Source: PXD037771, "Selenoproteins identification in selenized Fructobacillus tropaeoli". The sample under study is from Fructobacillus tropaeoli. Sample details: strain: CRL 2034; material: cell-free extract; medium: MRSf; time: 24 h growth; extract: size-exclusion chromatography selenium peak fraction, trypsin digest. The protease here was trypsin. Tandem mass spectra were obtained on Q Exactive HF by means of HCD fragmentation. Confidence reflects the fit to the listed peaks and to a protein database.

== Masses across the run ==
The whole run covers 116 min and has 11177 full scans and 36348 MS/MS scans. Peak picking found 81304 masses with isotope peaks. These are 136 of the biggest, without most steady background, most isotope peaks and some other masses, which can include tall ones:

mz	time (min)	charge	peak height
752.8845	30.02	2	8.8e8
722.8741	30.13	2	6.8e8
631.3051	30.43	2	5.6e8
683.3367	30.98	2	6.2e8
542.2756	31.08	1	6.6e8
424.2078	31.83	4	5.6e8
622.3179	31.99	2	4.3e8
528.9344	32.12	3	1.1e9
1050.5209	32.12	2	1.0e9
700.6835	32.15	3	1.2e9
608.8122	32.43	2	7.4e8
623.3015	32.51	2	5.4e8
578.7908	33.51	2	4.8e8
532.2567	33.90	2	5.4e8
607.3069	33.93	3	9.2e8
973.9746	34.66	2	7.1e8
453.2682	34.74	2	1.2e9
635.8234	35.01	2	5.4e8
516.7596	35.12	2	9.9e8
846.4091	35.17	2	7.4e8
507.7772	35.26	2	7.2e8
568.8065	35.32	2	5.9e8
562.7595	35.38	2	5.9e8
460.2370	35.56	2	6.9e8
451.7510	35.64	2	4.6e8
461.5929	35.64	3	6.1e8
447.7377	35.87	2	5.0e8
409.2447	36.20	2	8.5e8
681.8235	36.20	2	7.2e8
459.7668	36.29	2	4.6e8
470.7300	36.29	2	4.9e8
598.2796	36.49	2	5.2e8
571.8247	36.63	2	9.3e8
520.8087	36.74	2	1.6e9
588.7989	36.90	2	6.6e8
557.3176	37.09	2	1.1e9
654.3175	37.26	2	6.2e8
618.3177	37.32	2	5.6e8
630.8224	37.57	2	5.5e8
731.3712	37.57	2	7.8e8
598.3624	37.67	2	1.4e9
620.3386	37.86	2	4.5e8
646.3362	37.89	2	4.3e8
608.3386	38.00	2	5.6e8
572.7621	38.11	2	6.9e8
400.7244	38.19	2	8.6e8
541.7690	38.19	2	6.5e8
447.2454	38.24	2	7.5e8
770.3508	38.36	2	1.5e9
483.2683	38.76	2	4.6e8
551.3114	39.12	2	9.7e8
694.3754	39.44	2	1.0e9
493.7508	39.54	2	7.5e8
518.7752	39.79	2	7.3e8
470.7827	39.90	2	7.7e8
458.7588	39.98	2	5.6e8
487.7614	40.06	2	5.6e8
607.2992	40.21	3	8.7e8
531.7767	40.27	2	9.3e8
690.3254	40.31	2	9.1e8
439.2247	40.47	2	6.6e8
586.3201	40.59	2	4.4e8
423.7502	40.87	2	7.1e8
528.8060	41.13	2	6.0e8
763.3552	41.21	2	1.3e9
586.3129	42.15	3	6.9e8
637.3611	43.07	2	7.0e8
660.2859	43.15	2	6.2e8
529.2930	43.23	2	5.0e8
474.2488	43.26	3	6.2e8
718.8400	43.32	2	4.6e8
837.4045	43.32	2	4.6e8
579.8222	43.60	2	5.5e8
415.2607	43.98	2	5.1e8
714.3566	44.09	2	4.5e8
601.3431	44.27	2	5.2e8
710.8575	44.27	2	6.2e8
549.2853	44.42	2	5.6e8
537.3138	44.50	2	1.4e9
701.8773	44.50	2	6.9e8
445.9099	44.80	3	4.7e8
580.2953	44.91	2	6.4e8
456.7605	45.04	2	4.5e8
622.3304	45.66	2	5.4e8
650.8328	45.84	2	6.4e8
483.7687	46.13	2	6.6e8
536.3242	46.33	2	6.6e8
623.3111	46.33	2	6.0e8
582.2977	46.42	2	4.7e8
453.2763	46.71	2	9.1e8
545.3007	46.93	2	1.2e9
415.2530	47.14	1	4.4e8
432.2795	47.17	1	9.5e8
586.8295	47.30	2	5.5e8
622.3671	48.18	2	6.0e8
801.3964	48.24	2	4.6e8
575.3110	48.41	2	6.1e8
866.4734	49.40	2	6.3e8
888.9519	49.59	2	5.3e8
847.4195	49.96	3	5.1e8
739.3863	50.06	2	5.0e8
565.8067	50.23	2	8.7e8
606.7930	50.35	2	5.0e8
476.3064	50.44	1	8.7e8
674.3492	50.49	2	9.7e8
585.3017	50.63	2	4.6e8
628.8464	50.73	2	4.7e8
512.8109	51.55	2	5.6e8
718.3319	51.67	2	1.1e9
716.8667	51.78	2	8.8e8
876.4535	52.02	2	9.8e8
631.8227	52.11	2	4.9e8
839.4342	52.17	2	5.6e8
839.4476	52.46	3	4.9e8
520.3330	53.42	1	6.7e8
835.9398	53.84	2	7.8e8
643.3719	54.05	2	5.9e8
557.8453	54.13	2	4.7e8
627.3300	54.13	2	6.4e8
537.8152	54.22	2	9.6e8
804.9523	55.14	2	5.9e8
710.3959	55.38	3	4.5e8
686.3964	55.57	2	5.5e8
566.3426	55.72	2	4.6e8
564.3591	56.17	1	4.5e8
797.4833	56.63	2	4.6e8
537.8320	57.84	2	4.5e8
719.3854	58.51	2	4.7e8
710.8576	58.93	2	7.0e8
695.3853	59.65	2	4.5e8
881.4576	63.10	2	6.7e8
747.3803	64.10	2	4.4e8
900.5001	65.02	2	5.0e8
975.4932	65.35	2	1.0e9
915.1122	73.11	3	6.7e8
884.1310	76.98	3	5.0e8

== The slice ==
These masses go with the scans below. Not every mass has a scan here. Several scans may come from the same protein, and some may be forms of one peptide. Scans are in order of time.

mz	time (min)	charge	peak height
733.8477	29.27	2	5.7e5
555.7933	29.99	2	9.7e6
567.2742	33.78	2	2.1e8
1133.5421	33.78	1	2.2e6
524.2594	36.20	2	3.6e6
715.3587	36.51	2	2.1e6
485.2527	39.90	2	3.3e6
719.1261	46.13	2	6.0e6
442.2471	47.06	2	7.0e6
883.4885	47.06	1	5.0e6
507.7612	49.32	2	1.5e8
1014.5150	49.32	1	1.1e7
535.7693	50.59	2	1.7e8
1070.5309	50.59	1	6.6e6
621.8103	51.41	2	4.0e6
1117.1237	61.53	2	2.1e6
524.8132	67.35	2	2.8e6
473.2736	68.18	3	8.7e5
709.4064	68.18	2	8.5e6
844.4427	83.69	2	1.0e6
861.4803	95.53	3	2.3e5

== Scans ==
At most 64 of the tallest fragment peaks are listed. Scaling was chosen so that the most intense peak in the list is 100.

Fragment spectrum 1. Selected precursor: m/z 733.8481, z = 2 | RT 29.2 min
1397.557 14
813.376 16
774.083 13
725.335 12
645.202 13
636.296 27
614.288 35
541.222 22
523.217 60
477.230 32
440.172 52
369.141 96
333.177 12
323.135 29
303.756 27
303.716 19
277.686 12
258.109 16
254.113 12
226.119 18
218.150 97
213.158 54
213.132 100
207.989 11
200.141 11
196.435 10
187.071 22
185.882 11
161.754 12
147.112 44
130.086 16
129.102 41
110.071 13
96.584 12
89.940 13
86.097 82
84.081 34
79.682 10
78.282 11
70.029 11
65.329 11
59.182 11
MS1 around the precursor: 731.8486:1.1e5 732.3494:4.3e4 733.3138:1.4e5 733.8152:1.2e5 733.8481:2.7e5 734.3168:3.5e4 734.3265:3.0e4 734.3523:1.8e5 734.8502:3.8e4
Marked peaks: none made
Proposed sequence: unidentified

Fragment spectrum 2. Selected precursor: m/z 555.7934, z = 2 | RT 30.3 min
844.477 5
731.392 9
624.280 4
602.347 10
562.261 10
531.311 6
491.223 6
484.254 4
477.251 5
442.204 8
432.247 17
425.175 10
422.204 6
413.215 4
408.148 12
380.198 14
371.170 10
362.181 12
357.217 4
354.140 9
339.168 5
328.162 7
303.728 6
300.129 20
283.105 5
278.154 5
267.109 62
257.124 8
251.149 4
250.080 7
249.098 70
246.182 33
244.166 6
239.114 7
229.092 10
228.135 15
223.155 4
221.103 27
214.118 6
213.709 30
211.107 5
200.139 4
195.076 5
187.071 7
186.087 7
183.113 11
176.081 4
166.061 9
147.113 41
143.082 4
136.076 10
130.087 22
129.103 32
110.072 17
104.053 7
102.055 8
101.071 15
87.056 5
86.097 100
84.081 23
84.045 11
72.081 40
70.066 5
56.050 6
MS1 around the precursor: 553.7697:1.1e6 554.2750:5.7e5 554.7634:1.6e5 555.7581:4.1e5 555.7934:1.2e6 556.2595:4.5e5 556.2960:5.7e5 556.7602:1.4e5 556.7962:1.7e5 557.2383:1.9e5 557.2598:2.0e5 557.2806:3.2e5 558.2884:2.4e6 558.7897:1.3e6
Marked peaks:
Imm-L/I: 86.097
b2-H2O: 249.098
b2: 267.109
y1: 147.113
Imm-V: 72.081
y2: 246.182
y1-H2O: 129.103
Imm-K-NH3: 84.081
y1-NH3: 130.087
Imm-H: 110.072
y4: 432.247
AVG internal: 228.135
b3: 380.198
b3-H2O: 362.181
Imm-E-H2O: 84.045
y6: 602.347
b5-H2O: 562.261
y7: 731.392
a1: 102.055
GE internal: 187.071
a2: 239.114
b4-H2O: 491.223
y5: 531.311
y8: 844.477
HI-CO internal: 223.155
HI internal: 251.149
y3-H2O: 357.217
Proposed sequence: EHIEAVGEVK - 0.99

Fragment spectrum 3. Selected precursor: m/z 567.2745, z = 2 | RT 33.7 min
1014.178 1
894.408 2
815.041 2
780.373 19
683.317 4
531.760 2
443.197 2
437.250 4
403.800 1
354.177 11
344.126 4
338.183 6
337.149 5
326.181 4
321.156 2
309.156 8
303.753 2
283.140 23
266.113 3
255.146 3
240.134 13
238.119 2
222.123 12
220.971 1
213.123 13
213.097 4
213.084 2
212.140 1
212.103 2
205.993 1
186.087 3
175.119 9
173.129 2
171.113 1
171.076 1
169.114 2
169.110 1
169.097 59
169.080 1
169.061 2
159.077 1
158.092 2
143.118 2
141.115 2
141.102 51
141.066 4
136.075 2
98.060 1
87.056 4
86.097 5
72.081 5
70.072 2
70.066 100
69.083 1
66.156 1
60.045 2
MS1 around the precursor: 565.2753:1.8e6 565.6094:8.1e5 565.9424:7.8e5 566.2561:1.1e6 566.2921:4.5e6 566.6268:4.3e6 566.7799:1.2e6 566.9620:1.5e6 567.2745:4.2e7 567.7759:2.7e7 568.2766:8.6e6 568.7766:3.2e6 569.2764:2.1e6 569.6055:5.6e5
Marked peaks:
Imm-P: 70.066
b2: 169.097
a2: 141.102
PAN internal: 283.140
y6: 780.373
b3: 240.134
b3-H2O: 222.123
b4: 354.177
y1: 175.119
y2: 338.183
Imm-V: 72.081
b4-NH3: 337.149
PDM internal: 344.126
Imm-N: 87.056
y5: 683.317
y3: 437.250
a4: 326.181
AN internal: 186.087
y9++: 531.760
NP internal: 212.103
y2-NH3: 321.156
y1-NH3: 158.092
y7: 894.408
PDMV internal: 443.197
Imm-Y: 136.075
a3: 212.140
Proposed sequence: APANPDMVYR - 0.99

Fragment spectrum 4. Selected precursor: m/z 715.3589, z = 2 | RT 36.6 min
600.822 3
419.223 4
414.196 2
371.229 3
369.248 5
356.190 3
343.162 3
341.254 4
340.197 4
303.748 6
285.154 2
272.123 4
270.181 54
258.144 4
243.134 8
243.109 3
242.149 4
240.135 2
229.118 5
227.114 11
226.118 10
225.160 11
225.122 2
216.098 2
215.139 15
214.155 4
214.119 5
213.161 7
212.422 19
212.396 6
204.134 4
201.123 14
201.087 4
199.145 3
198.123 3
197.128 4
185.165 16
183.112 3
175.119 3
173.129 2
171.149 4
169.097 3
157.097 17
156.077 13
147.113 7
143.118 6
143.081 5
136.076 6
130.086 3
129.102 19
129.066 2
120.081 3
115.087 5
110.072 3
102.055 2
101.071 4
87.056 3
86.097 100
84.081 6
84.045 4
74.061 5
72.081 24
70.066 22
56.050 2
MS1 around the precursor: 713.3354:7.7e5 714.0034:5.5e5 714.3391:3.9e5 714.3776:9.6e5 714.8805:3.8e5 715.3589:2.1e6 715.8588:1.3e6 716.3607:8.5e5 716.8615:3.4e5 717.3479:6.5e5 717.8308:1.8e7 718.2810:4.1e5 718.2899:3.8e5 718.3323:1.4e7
Marked peaks:
Imm-L/I: 86.097
b3: 270.181
Imm-V: 72.081
a2: 129.102
b2: 157.097
VL-CO internal: 185.165
VT internal: 201.123
y1: 156.077
y2: 227.114
VL internal: 213.161
b4: 369.248
Imm-T: 74.061
QI-CO internal: 214.155
a4: 341.254
Imm-Q-NH3: 84.045
y3: 340.197
Imm-Q: 101.071
QI internal: 242.149
Imm-H: 110.072
Imm-N: 87.056
NQI internal: 356.190
NQ internal: 243.109
VT-H2O internal: 183.112
VT-CO internal: 173.129
Proposed sequence: GVLVTSGM[+15.9949]SNQIAH - 0.30; else another sequence or form - 0.70

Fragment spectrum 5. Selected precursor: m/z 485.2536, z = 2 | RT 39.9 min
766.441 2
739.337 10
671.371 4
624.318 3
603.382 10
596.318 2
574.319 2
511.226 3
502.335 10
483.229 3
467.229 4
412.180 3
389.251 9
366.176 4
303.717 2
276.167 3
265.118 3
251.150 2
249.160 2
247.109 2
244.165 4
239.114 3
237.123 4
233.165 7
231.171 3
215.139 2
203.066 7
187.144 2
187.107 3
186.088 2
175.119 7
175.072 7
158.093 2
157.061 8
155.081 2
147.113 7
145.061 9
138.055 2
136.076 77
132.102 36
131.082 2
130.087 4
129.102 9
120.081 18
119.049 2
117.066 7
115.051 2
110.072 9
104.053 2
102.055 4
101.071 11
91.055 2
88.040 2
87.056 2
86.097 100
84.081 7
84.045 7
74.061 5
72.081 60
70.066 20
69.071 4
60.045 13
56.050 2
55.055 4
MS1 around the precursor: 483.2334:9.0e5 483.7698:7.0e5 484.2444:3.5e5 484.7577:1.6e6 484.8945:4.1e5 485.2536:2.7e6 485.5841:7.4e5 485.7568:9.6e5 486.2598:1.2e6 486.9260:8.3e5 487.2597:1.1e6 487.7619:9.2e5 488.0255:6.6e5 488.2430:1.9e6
Marked peaks:
Imm-L/I: 86.097
Imm-V: 72.081
y1: 132.102
a1: 60.045
Imm-Q: 101.071
b7: 739.337
b2: 145.061
Imm-H: 110.072
Imm-Q-NH3: 84.045
a2: 117.066
Imm-T: 74.061
HLD internal: 366.176
THLD internal: 467.229
y2: 231.171
b5: 511.226
TH internal: 239.114
b6: 624.318
a5: 483.229
b5-H2O++: 247.109
Imm-D: 88.040
GQ-CO internal: 158.093
GQ internal: 186.088
a6: 596.318
HL internal: 251.150
Proposed sequence: SGQTHLDVI - 0.99

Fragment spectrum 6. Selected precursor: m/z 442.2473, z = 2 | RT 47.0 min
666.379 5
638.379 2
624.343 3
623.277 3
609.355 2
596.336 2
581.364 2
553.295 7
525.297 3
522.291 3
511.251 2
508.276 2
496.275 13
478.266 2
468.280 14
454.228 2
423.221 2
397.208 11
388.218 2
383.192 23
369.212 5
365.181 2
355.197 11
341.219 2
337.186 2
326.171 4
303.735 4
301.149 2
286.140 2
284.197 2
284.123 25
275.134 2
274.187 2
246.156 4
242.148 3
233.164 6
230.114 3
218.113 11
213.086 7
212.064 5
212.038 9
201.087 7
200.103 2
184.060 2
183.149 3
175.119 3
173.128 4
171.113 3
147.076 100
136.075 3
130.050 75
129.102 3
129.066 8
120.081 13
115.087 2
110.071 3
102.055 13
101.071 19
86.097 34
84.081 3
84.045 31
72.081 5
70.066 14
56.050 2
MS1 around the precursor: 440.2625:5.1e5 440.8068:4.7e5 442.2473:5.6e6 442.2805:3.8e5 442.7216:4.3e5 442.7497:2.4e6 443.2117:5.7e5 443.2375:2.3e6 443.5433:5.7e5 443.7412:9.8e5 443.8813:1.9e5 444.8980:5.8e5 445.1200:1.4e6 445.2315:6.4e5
Marked peaks:
y1: 147.076
y1-NH3: 130.050
Imm-L/I: 86.097
Imm-Q-NH3: 84.045
PDA internal: 284.123
PDAV internal: 383.192
Imm-Q: 101.071
a5: 468.280
Imm-P: 70.066
b5: 496.275
y2: 218.113
b4: 397.208
y1-H2O: 129.066
PD internal: 213.086
PDAVLG internal: 553.295
y2-NH3: 201.087
Imm-V: 72.081
a4: 369.212
b7: 666.379
b3: 326.171
LGA internal: 242.148
a2: 183.149
AV internal: 171.113
y3: 275.134
b6: 609.355
a6: 581.364
y4: 388.218
AVL internal: 284.197
AVLG internal: 341.219
b5-H2O: 478.266
DAV internal: 286.140
y2-H2O: 200.103
Proposed sequence: IPDAVLGAQ - 0.99

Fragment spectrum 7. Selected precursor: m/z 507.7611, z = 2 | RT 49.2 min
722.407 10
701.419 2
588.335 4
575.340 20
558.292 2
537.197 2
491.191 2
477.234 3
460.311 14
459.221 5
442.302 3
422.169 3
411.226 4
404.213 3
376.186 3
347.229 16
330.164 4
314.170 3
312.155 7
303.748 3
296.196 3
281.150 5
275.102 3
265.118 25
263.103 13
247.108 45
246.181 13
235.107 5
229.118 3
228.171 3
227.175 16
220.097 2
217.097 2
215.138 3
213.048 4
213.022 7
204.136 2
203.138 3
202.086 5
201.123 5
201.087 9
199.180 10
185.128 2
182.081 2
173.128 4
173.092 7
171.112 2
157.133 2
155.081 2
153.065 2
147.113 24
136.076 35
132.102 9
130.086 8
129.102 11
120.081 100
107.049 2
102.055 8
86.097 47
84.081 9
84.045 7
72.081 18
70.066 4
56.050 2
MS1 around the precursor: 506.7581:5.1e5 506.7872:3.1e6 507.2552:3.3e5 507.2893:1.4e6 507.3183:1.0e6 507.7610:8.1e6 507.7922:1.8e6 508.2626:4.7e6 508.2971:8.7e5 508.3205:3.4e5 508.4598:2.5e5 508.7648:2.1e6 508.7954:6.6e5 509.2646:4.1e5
Marked peaks:
Imm-F: 120.081
Imm-L/I: 86.097
Imm-Y: 136.076
a2: 265.118
y1: 147.113
y5: 575.340
Imm-V: 72.081
y3: 347.229
y4: 460.311
y2: 246.181
FD internal: 263.103
y1-H2O: 129.102
y6: 722.407
Imm-K-NH3: 84.081
y1-NH3: 130.086
a1: 102.055
Imm-E-H2O: 84.045
DLT-H2O internal: 312.155
TV internal: 201.123
FD-CO internal: 235.107
TV-CO internal: 173.128
DLT internal: 330.164
b2-H2O: 275.102
FDLT internal: 477.234
DL internal: 229.118
FDL internal: 376.186
y4-H2O: 442.302
y2-H2O: 228.171
LT internal: 215.138
b3-H2O: 422.169
b4-H2O: 537.197
Proposed sequence: EYFDLTVK - 0.99

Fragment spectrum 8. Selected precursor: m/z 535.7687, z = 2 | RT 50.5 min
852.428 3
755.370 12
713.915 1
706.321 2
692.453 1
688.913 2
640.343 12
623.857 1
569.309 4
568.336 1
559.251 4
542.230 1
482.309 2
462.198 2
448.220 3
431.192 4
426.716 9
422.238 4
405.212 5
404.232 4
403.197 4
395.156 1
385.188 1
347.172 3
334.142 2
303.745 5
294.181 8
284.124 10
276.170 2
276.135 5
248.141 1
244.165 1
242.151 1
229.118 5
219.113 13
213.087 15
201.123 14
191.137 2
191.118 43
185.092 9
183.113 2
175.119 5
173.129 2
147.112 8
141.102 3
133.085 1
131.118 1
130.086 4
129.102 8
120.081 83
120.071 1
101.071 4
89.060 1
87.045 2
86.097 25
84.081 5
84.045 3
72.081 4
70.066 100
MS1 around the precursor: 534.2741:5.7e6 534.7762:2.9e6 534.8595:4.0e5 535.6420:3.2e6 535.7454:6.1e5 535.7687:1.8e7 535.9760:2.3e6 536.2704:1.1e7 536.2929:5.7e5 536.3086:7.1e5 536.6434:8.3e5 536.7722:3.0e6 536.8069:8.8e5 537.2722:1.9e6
Marked peaks:
Imm-P: 70.066
Imm-F: 120.081
a2: 191.118
PD internal: 213.087
b2: 219.113
y6: 755.370
y5: 640.343
APD internal: 284.124
y7++: 426.716
PD-CO internal: 185.092
y2: 294.181
y1: 147.112
y1-H2O: 129.102
Imm-K-NH3: 84.081
FQ internal: 276.135
y3-NH3: 405.212
y4: 569.309
y1-NH3: 130.086
b4: 431.192
PDAFQ internal: 559.251
y3: 422.238
a4: 403.197
y3-H2O: 404.232
Imm-Q: 101.071
y7: 852.428
AFQ internal: 347.172
Imm-Q-NH3: 84.045
DAFQ internal: 462.198
y2-H2O: 276.170
PDAFQF internal: 706.321
FQ-CO internal: 248.141
Proposed sequence: FAPDAFQFK - 0.99

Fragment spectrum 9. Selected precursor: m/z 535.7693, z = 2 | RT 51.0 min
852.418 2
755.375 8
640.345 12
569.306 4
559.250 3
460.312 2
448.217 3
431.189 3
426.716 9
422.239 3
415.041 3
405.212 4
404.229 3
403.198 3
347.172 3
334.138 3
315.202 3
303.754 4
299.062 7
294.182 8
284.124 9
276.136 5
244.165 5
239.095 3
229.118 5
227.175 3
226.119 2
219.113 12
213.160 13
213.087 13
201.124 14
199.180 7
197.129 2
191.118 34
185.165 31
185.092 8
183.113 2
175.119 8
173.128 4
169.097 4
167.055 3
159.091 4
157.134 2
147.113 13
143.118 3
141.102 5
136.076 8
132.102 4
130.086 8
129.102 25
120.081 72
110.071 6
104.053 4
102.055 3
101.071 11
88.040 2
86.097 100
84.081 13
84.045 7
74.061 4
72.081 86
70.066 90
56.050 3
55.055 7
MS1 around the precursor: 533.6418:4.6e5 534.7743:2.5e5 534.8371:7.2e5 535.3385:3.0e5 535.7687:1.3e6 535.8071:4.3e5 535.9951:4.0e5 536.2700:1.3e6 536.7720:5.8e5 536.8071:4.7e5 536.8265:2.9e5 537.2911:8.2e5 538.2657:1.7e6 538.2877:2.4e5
Same precursor as scan 8 and at about the same time. Shared peaks include scan 8's y1, y2, y3, y4, y5, y6, y7 and y7++.
Marked peaks:
Imm-P: 70.066
Imm-F: 120.081
a2: 191.118
y1-H2O: 129.102
y1: 147.113
Imm-K-NH3: 84.081
b2: 219.113
y5: 640.345
Imm-Q: 101.071
y7++: 426.716
APD internal: 284.124
y2: 294.182
y6: 755.375
y1-NH3: 130.086
Imm-Q-NH3: 84.045
y3-NH3: 405.212
y4: 569.306
AFQ internal: 347.172
y3: 422.239
a4: 403.198
b4: 431.189
y3-H2O: 404.229
PDAFQ internal: 559.250
DAF internal: 334.138
Imm-D: 88.040
y7: 852.418
Proposed sequence: FAPDAFQFK - 0.99

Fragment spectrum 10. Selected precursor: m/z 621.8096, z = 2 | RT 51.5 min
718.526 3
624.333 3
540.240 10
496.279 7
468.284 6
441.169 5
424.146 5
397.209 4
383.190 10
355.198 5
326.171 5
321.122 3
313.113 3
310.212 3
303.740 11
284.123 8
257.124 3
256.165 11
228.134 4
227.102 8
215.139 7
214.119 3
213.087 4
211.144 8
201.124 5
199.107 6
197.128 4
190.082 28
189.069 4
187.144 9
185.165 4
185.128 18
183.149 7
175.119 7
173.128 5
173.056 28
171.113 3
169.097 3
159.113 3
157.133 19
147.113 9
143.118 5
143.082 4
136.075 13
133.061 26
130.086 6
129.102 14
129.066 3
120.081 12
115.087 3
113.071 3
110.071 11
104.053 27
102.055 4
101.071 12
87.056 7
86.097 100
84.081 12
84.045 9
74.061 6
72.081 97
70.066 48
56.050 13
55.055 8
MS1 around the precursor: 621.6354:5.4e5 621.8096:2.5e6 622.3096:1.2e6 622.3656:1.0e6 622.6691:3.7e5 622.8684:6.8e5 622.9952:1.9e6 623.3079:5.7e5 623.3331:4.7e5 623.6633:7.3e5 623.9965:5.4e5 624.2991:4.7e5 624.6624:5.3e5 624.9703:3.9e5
Against scan 6, this peptide measures about 359.12 Da heavier. The peaks in common include scan 6's b3, b4 and b5.
Marked peaks:
Imm-L/I: 86.097
Imm-V: 72.081
Imm-P: 70.066
y2-NH3: 173.056
y2: 190.082
Imm-M: 104.053
y1: 133.061
Imm-Q: 101.071
PDAV internal: 383.190
Imm-Q-NH3: 84.045
b2: 211.144
PDA internal: 284.123
b5: 496.279
Imm-N: 87.056
a2: 183.149
a5: 468.284
b3: 326.171
AV-CO internal: 143.118
b4: 397.209
GM internal: 189.069
PD internal: 213.087
GA internal: 129.066
AV internal: 171.113
GAQ internal: 257.124
y3: 321.122
Proposed sequence: IPDAVLGAQGMGN - 0.99

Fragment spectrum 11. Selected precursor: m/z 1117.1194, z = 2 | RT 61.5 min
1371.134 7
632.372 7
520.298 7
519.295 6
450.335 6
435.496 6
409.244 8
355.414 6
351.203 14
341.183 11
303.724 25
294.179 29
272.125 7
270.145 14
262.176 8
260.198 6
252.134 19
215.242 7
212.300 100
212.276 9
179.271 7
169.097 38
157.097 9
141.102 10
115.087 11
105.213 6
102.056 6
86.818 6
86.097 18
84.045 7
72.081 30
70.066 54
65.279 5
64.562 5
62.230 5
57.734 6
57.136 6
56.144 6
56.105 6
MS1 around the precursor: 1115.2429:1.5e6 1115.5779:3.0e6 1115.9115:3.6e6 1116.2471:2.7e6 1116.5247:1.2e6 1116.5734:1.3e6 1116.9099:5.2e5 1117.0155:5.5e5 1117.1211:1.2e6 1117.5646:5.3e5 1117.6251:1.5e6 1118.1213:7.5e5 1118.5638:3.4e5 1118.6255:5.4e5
Marked peaks: none made
Proposed sequence: no confident match

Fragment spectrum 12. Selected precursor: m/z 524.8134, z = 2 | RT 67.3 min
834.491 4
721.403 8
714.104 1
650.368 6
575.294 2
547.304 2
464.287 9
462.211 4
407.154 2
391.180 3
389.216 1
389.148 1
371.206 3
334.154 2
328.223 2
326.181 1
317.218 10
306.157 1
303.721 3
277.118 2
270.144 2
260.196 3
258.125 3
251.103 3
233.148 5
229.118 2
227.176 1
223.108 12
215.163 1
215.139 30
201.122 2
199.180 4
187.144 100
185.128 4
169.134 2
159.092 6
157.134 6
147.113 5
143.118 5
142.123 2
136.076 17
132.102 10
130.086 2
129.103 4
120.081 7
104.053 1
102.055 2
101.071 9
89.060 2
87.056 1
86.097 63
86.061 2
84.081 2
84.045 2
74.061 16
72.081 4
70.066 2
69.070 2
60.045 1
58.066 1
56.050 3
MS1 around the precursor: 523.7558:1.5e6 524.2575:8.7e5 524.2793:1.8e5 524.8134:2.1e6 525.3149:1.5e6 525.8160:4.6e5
Marked peaks:
a2: 187.144
Imm-L/I: 86.097
b2: 215.139
a1: 74.061
y3: 317.218
y4: 464.287
y6: 721.403
Imm-F: 120.081
y5: 650.368
Imm-W: 159.092
IA-CO internal: 157.134
y1: 147.113
y7: 834.491
LI-CO internal: 199.180
IA internal: 185.128
y1-H2O: 129.103
AWFG internal: 462.211
IAW internal: 371.206
AW internal: 258.125
y2: 260.196
b3: 328.223
Imm-K-NH3: 84.081
WF internal: 334.154
y1-NH3: 130.086
WF-CO internal: 306.157
LI internal: 227.176
Proposed sequence: TLIAWFGLK - 0.99

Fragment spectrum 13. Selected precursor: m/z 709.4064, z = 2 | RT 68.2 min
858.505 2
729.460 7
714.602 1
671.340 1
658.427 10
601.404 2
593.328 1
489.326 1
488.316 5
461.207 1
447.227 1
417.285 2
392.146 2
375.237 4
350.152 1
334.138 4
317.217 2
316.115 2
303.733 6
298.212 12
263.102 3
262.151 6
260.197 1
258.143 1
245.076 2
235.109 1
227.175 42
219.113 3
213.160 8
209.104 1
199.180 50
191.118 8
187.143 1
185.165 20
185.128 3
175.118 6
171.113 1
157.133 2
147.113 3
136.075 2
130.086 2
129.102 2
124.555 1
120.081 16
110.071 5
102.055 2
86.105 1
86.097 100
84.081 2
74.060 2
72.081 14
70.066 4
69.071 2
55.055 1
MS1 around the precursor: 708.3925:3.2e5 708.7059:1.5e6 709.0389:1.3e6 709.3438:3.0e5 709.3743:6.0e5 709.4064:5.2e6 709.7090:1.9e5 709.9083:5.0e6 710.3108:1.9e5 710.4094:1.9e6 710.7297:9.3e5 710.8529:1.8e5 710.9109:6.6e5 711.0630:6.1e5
Marked peaks:
Imm-L/I: 86.097
a2: 199.180
b2: 227.175
Imm-F: 120.081
b3: 298.212
y6: 658.427
AF-CO internal: 191.118
y7: 729.460
y2: 262.151
y1: 175.118
y4: 488.316
y3: 375.237
AFD internal: 334.138
FD internal: 263.102
AF internal: 219.113
LA internal: 185.128
LA-CO internal: 157.133
DE internal: 245.076
y8: 858.505
y5: 601.404
DEA internal: 316.115
Imm-E: 102.055
FDE internal: 392.146
LAFD internal: 447.227
b6-H2O: 671.340
FD-CO internal: 235.109
GL internal: 171.113
Proposed sequence: LLAFDEAGLLLSR - 0.99

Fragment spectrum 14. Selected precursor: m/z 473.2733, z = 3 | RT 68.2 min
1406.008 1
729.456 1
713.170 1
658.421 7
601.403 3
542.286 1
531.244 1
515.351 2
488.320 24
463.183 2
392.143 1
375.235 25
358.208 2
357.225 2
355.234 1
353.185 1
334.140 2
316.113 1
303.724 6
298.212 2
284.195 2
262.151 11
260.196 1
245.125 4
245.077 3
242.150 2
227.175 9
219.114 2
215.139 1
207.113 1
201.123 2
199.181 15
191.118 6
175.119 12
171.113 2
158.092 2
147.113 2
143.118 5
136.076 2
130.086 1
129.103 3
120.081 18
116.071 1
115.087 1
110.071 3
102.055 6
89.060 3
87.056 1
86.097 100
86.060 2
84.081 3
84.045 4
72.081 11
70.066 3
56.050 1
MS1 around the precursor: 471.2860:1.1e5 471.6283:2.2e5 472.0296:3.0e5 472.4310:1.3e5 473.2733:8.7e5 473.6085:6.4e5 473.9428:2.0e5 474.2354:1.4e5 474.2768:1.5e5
The same neutral mass as scan 13, in a different charge state and at about the same time. Shared peaks include scan 13's b3, y1, y2, y3, y4, y5, y6 and y7.
Marked peaks:
Imm-L/I: 86.097
y3: 375.235
y4: 488.320
Imm-F: 120.081
a2: 199.181
y1: 175.119
y2: 262.151
b2: 227.175
y6: 658.421
Imm-E: 102.055
AF-CO internal: 191.118
GL-CO internal: 143.118
y2-NH3: 245.125
Imm-E-H2O: 84.045
y5: 601.403
DE internal: 245.077
AFD internal: 334.140
b3: 298.212
GL internal: 171.113
GLL internal: 284.195
LS internal: 201.123
y3-NH3: 358.208
y3-H2O: 357.225
AF internal: 219.114
AFDE internal: 463.183
y1-NH3: 158.092
AGL internal: 242.150
y7: 729.456
DEA internal: 316.113
FDE internal: 392.143
AGLL internal: 355.234
Proposed sequence: LLAFDEAGLLLSR - 0.99

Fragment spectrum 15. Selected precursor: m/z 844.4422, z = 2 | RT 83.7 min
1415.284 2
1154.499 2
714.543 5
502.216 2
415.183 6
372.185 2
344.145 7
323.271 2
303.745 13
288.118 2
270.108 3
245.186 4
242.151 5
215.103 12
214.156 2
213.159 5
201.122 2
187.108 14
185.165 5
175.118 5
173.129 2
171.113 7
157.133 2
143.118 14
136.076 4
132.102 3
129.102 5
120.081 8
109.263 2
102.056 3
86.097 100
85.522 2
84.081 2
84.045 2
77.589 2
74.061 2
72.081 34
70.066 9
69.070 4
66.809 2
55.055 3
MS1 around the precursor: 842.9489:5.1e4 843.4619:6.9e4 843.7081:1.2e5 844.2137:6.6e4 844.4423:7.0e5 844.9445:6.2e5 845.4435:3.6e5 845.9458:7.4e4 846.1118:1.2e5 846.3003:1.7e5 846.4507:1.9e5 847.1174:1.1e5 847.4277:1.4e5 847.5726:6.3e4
Marked peaks:
Imm-L/I: 86.097
Imm-V: 72.081
a2: 187.108
GL-CO internal: 143.118
b2: 215.103
b3: 344.145
GL internal: 171.113
b4: 415.183
AGI internal: 242.151
y2: 245.186
Imm-E: 102.056
EAS-H2O internal: 270.108
y1: 132.102
b5: 502.216
Imm-E-H2O: 84.045
EAS internal: 288.118
SL-CO internal: 173.129
SL internal: 201.122
GLNS internal: 372.185
Imm-T: 74.061
Proposed sequence: DVEASLTEGLNSVAGIL - 0.75; else another sequence or form - 0.25

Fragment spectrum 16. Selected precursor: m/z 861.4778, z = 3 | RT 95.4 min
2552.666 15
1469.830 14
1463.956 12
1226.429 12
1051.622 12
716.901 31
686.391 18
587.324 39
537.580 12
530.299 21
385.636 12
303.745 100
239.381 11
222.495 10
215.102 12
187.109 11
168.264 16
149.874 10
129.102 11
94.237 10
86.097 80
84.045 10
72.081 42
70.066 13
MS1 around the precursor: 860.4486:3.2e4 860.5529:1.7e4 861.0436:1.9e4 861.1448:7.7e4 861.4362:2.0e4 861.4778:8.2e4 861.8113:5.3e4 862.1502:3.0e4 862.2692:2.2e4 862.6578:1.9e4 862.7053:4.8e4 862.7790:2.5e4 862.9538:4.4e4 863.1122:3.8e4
Marked peaks:
Imm-L/I: 86.097
Imm-V: 72.081
y7: 587.324
y6: 530.299
y8: 686.391
b2: 215.102
a2: 187.109
Imm-E-H2O: 84.045
Proposed sequence: DVEASLTEGLNSVAGILLIVGGGGALR via the M+1 peak - 0.55; else another sequence or form - 0.45

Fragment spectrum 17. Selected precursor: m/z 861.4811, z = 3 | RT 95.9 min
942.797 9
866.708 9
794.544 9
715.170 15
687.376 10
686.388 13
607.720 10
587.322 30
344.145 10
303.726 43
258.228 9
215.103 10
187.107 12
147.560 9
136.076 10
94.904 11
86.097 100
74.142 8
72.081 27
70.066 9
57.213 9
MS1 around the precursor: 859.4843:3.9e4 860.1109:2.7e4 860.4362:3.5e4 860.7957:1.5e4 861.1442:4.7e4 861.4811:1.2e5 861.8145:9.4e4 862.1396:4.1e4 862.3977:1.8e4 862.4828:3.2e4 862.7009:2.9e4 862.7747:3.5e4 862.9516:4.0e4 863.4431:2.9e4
Marked peaks:
Imm-L/I: 86.097
y7: 587.322
Imm-V: 72.081
y8: 686.388
a2: 187.107
b3: 344.145
b2: 215.103
Proposed sequence: DVEASLTEGLNSVAGILLIVGGGGALR via the M+1 peak - 0.60; else another sequence or form - 0.40

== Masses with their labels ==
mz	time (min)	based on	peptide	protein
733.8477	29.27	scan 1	unassigned	-
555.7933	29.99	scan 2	EHIEAVGEVK	gntP1
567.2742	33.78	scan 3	APANPDMVYR	gntP1
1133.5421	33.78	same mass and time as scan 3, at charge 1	APANPDMVYR	gntP1
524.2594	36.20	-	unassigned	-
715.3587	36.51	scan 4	GVLVTSGM[+15.9949]SNQIAH (only a guess)	gntP1, if the peptide is right
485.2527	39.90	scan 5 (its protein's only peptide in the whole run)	SGQTHLDVI	Integral membrane protein (A0A3F3HBH9) (rests on one peptide)
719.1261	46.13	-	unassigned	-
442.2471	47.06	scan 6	IPDAVLGAQ	gntP1
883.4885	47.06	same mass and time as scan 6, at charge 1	IPDAVLGAQ	gntP1
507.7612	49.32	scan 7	EYFDLTVK	gntP1
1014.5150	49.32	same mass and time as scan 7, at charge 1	EYFDLTVK	gntP1
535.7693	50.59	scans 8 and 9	FAPDAFQFK	gntP1
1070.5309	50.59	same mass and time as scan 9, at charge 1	FAPDAFQFK	gntP1
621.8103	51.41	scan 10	IPDAVLGAQGMGN	gntP1
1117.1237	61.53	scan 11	unassigned	-
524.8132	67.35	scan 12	TLIAWFGLK	gntP1
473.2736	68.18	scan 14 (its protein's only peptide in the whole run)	LLAFDEAGLLLSR	Permease component (ZnuB) (A0ABN9YMJ9) (rests on one peptide)
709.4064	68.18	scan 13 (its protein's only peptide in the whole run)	LLAFDEAGLLLSR	Permease component (ZnuB) (A0ABN9YMJ9) (rests on one peptide)
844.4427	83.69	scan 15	DVEASLTEGLNSVAGIL (uncertain)	gntP1, if the peptide is right
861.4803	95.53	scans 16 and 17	DVEASLTEGLNSVAGILLIVGGGGALR via the M+1 peak (uncertain)	gntP1, if the peptide is right

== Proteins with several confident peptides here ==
- Scans 2, 3, 6, 7, 8, 9, 10 and 12: 7 peptides of H+:gluconate symporter (gntP1, A0A3F3H9X4). These scans cover residues 46-58, 89-97, 202-220, 259-268 and 424-431 of its 460 residues. Scans 4, 15, 16 and 17 may belong here too.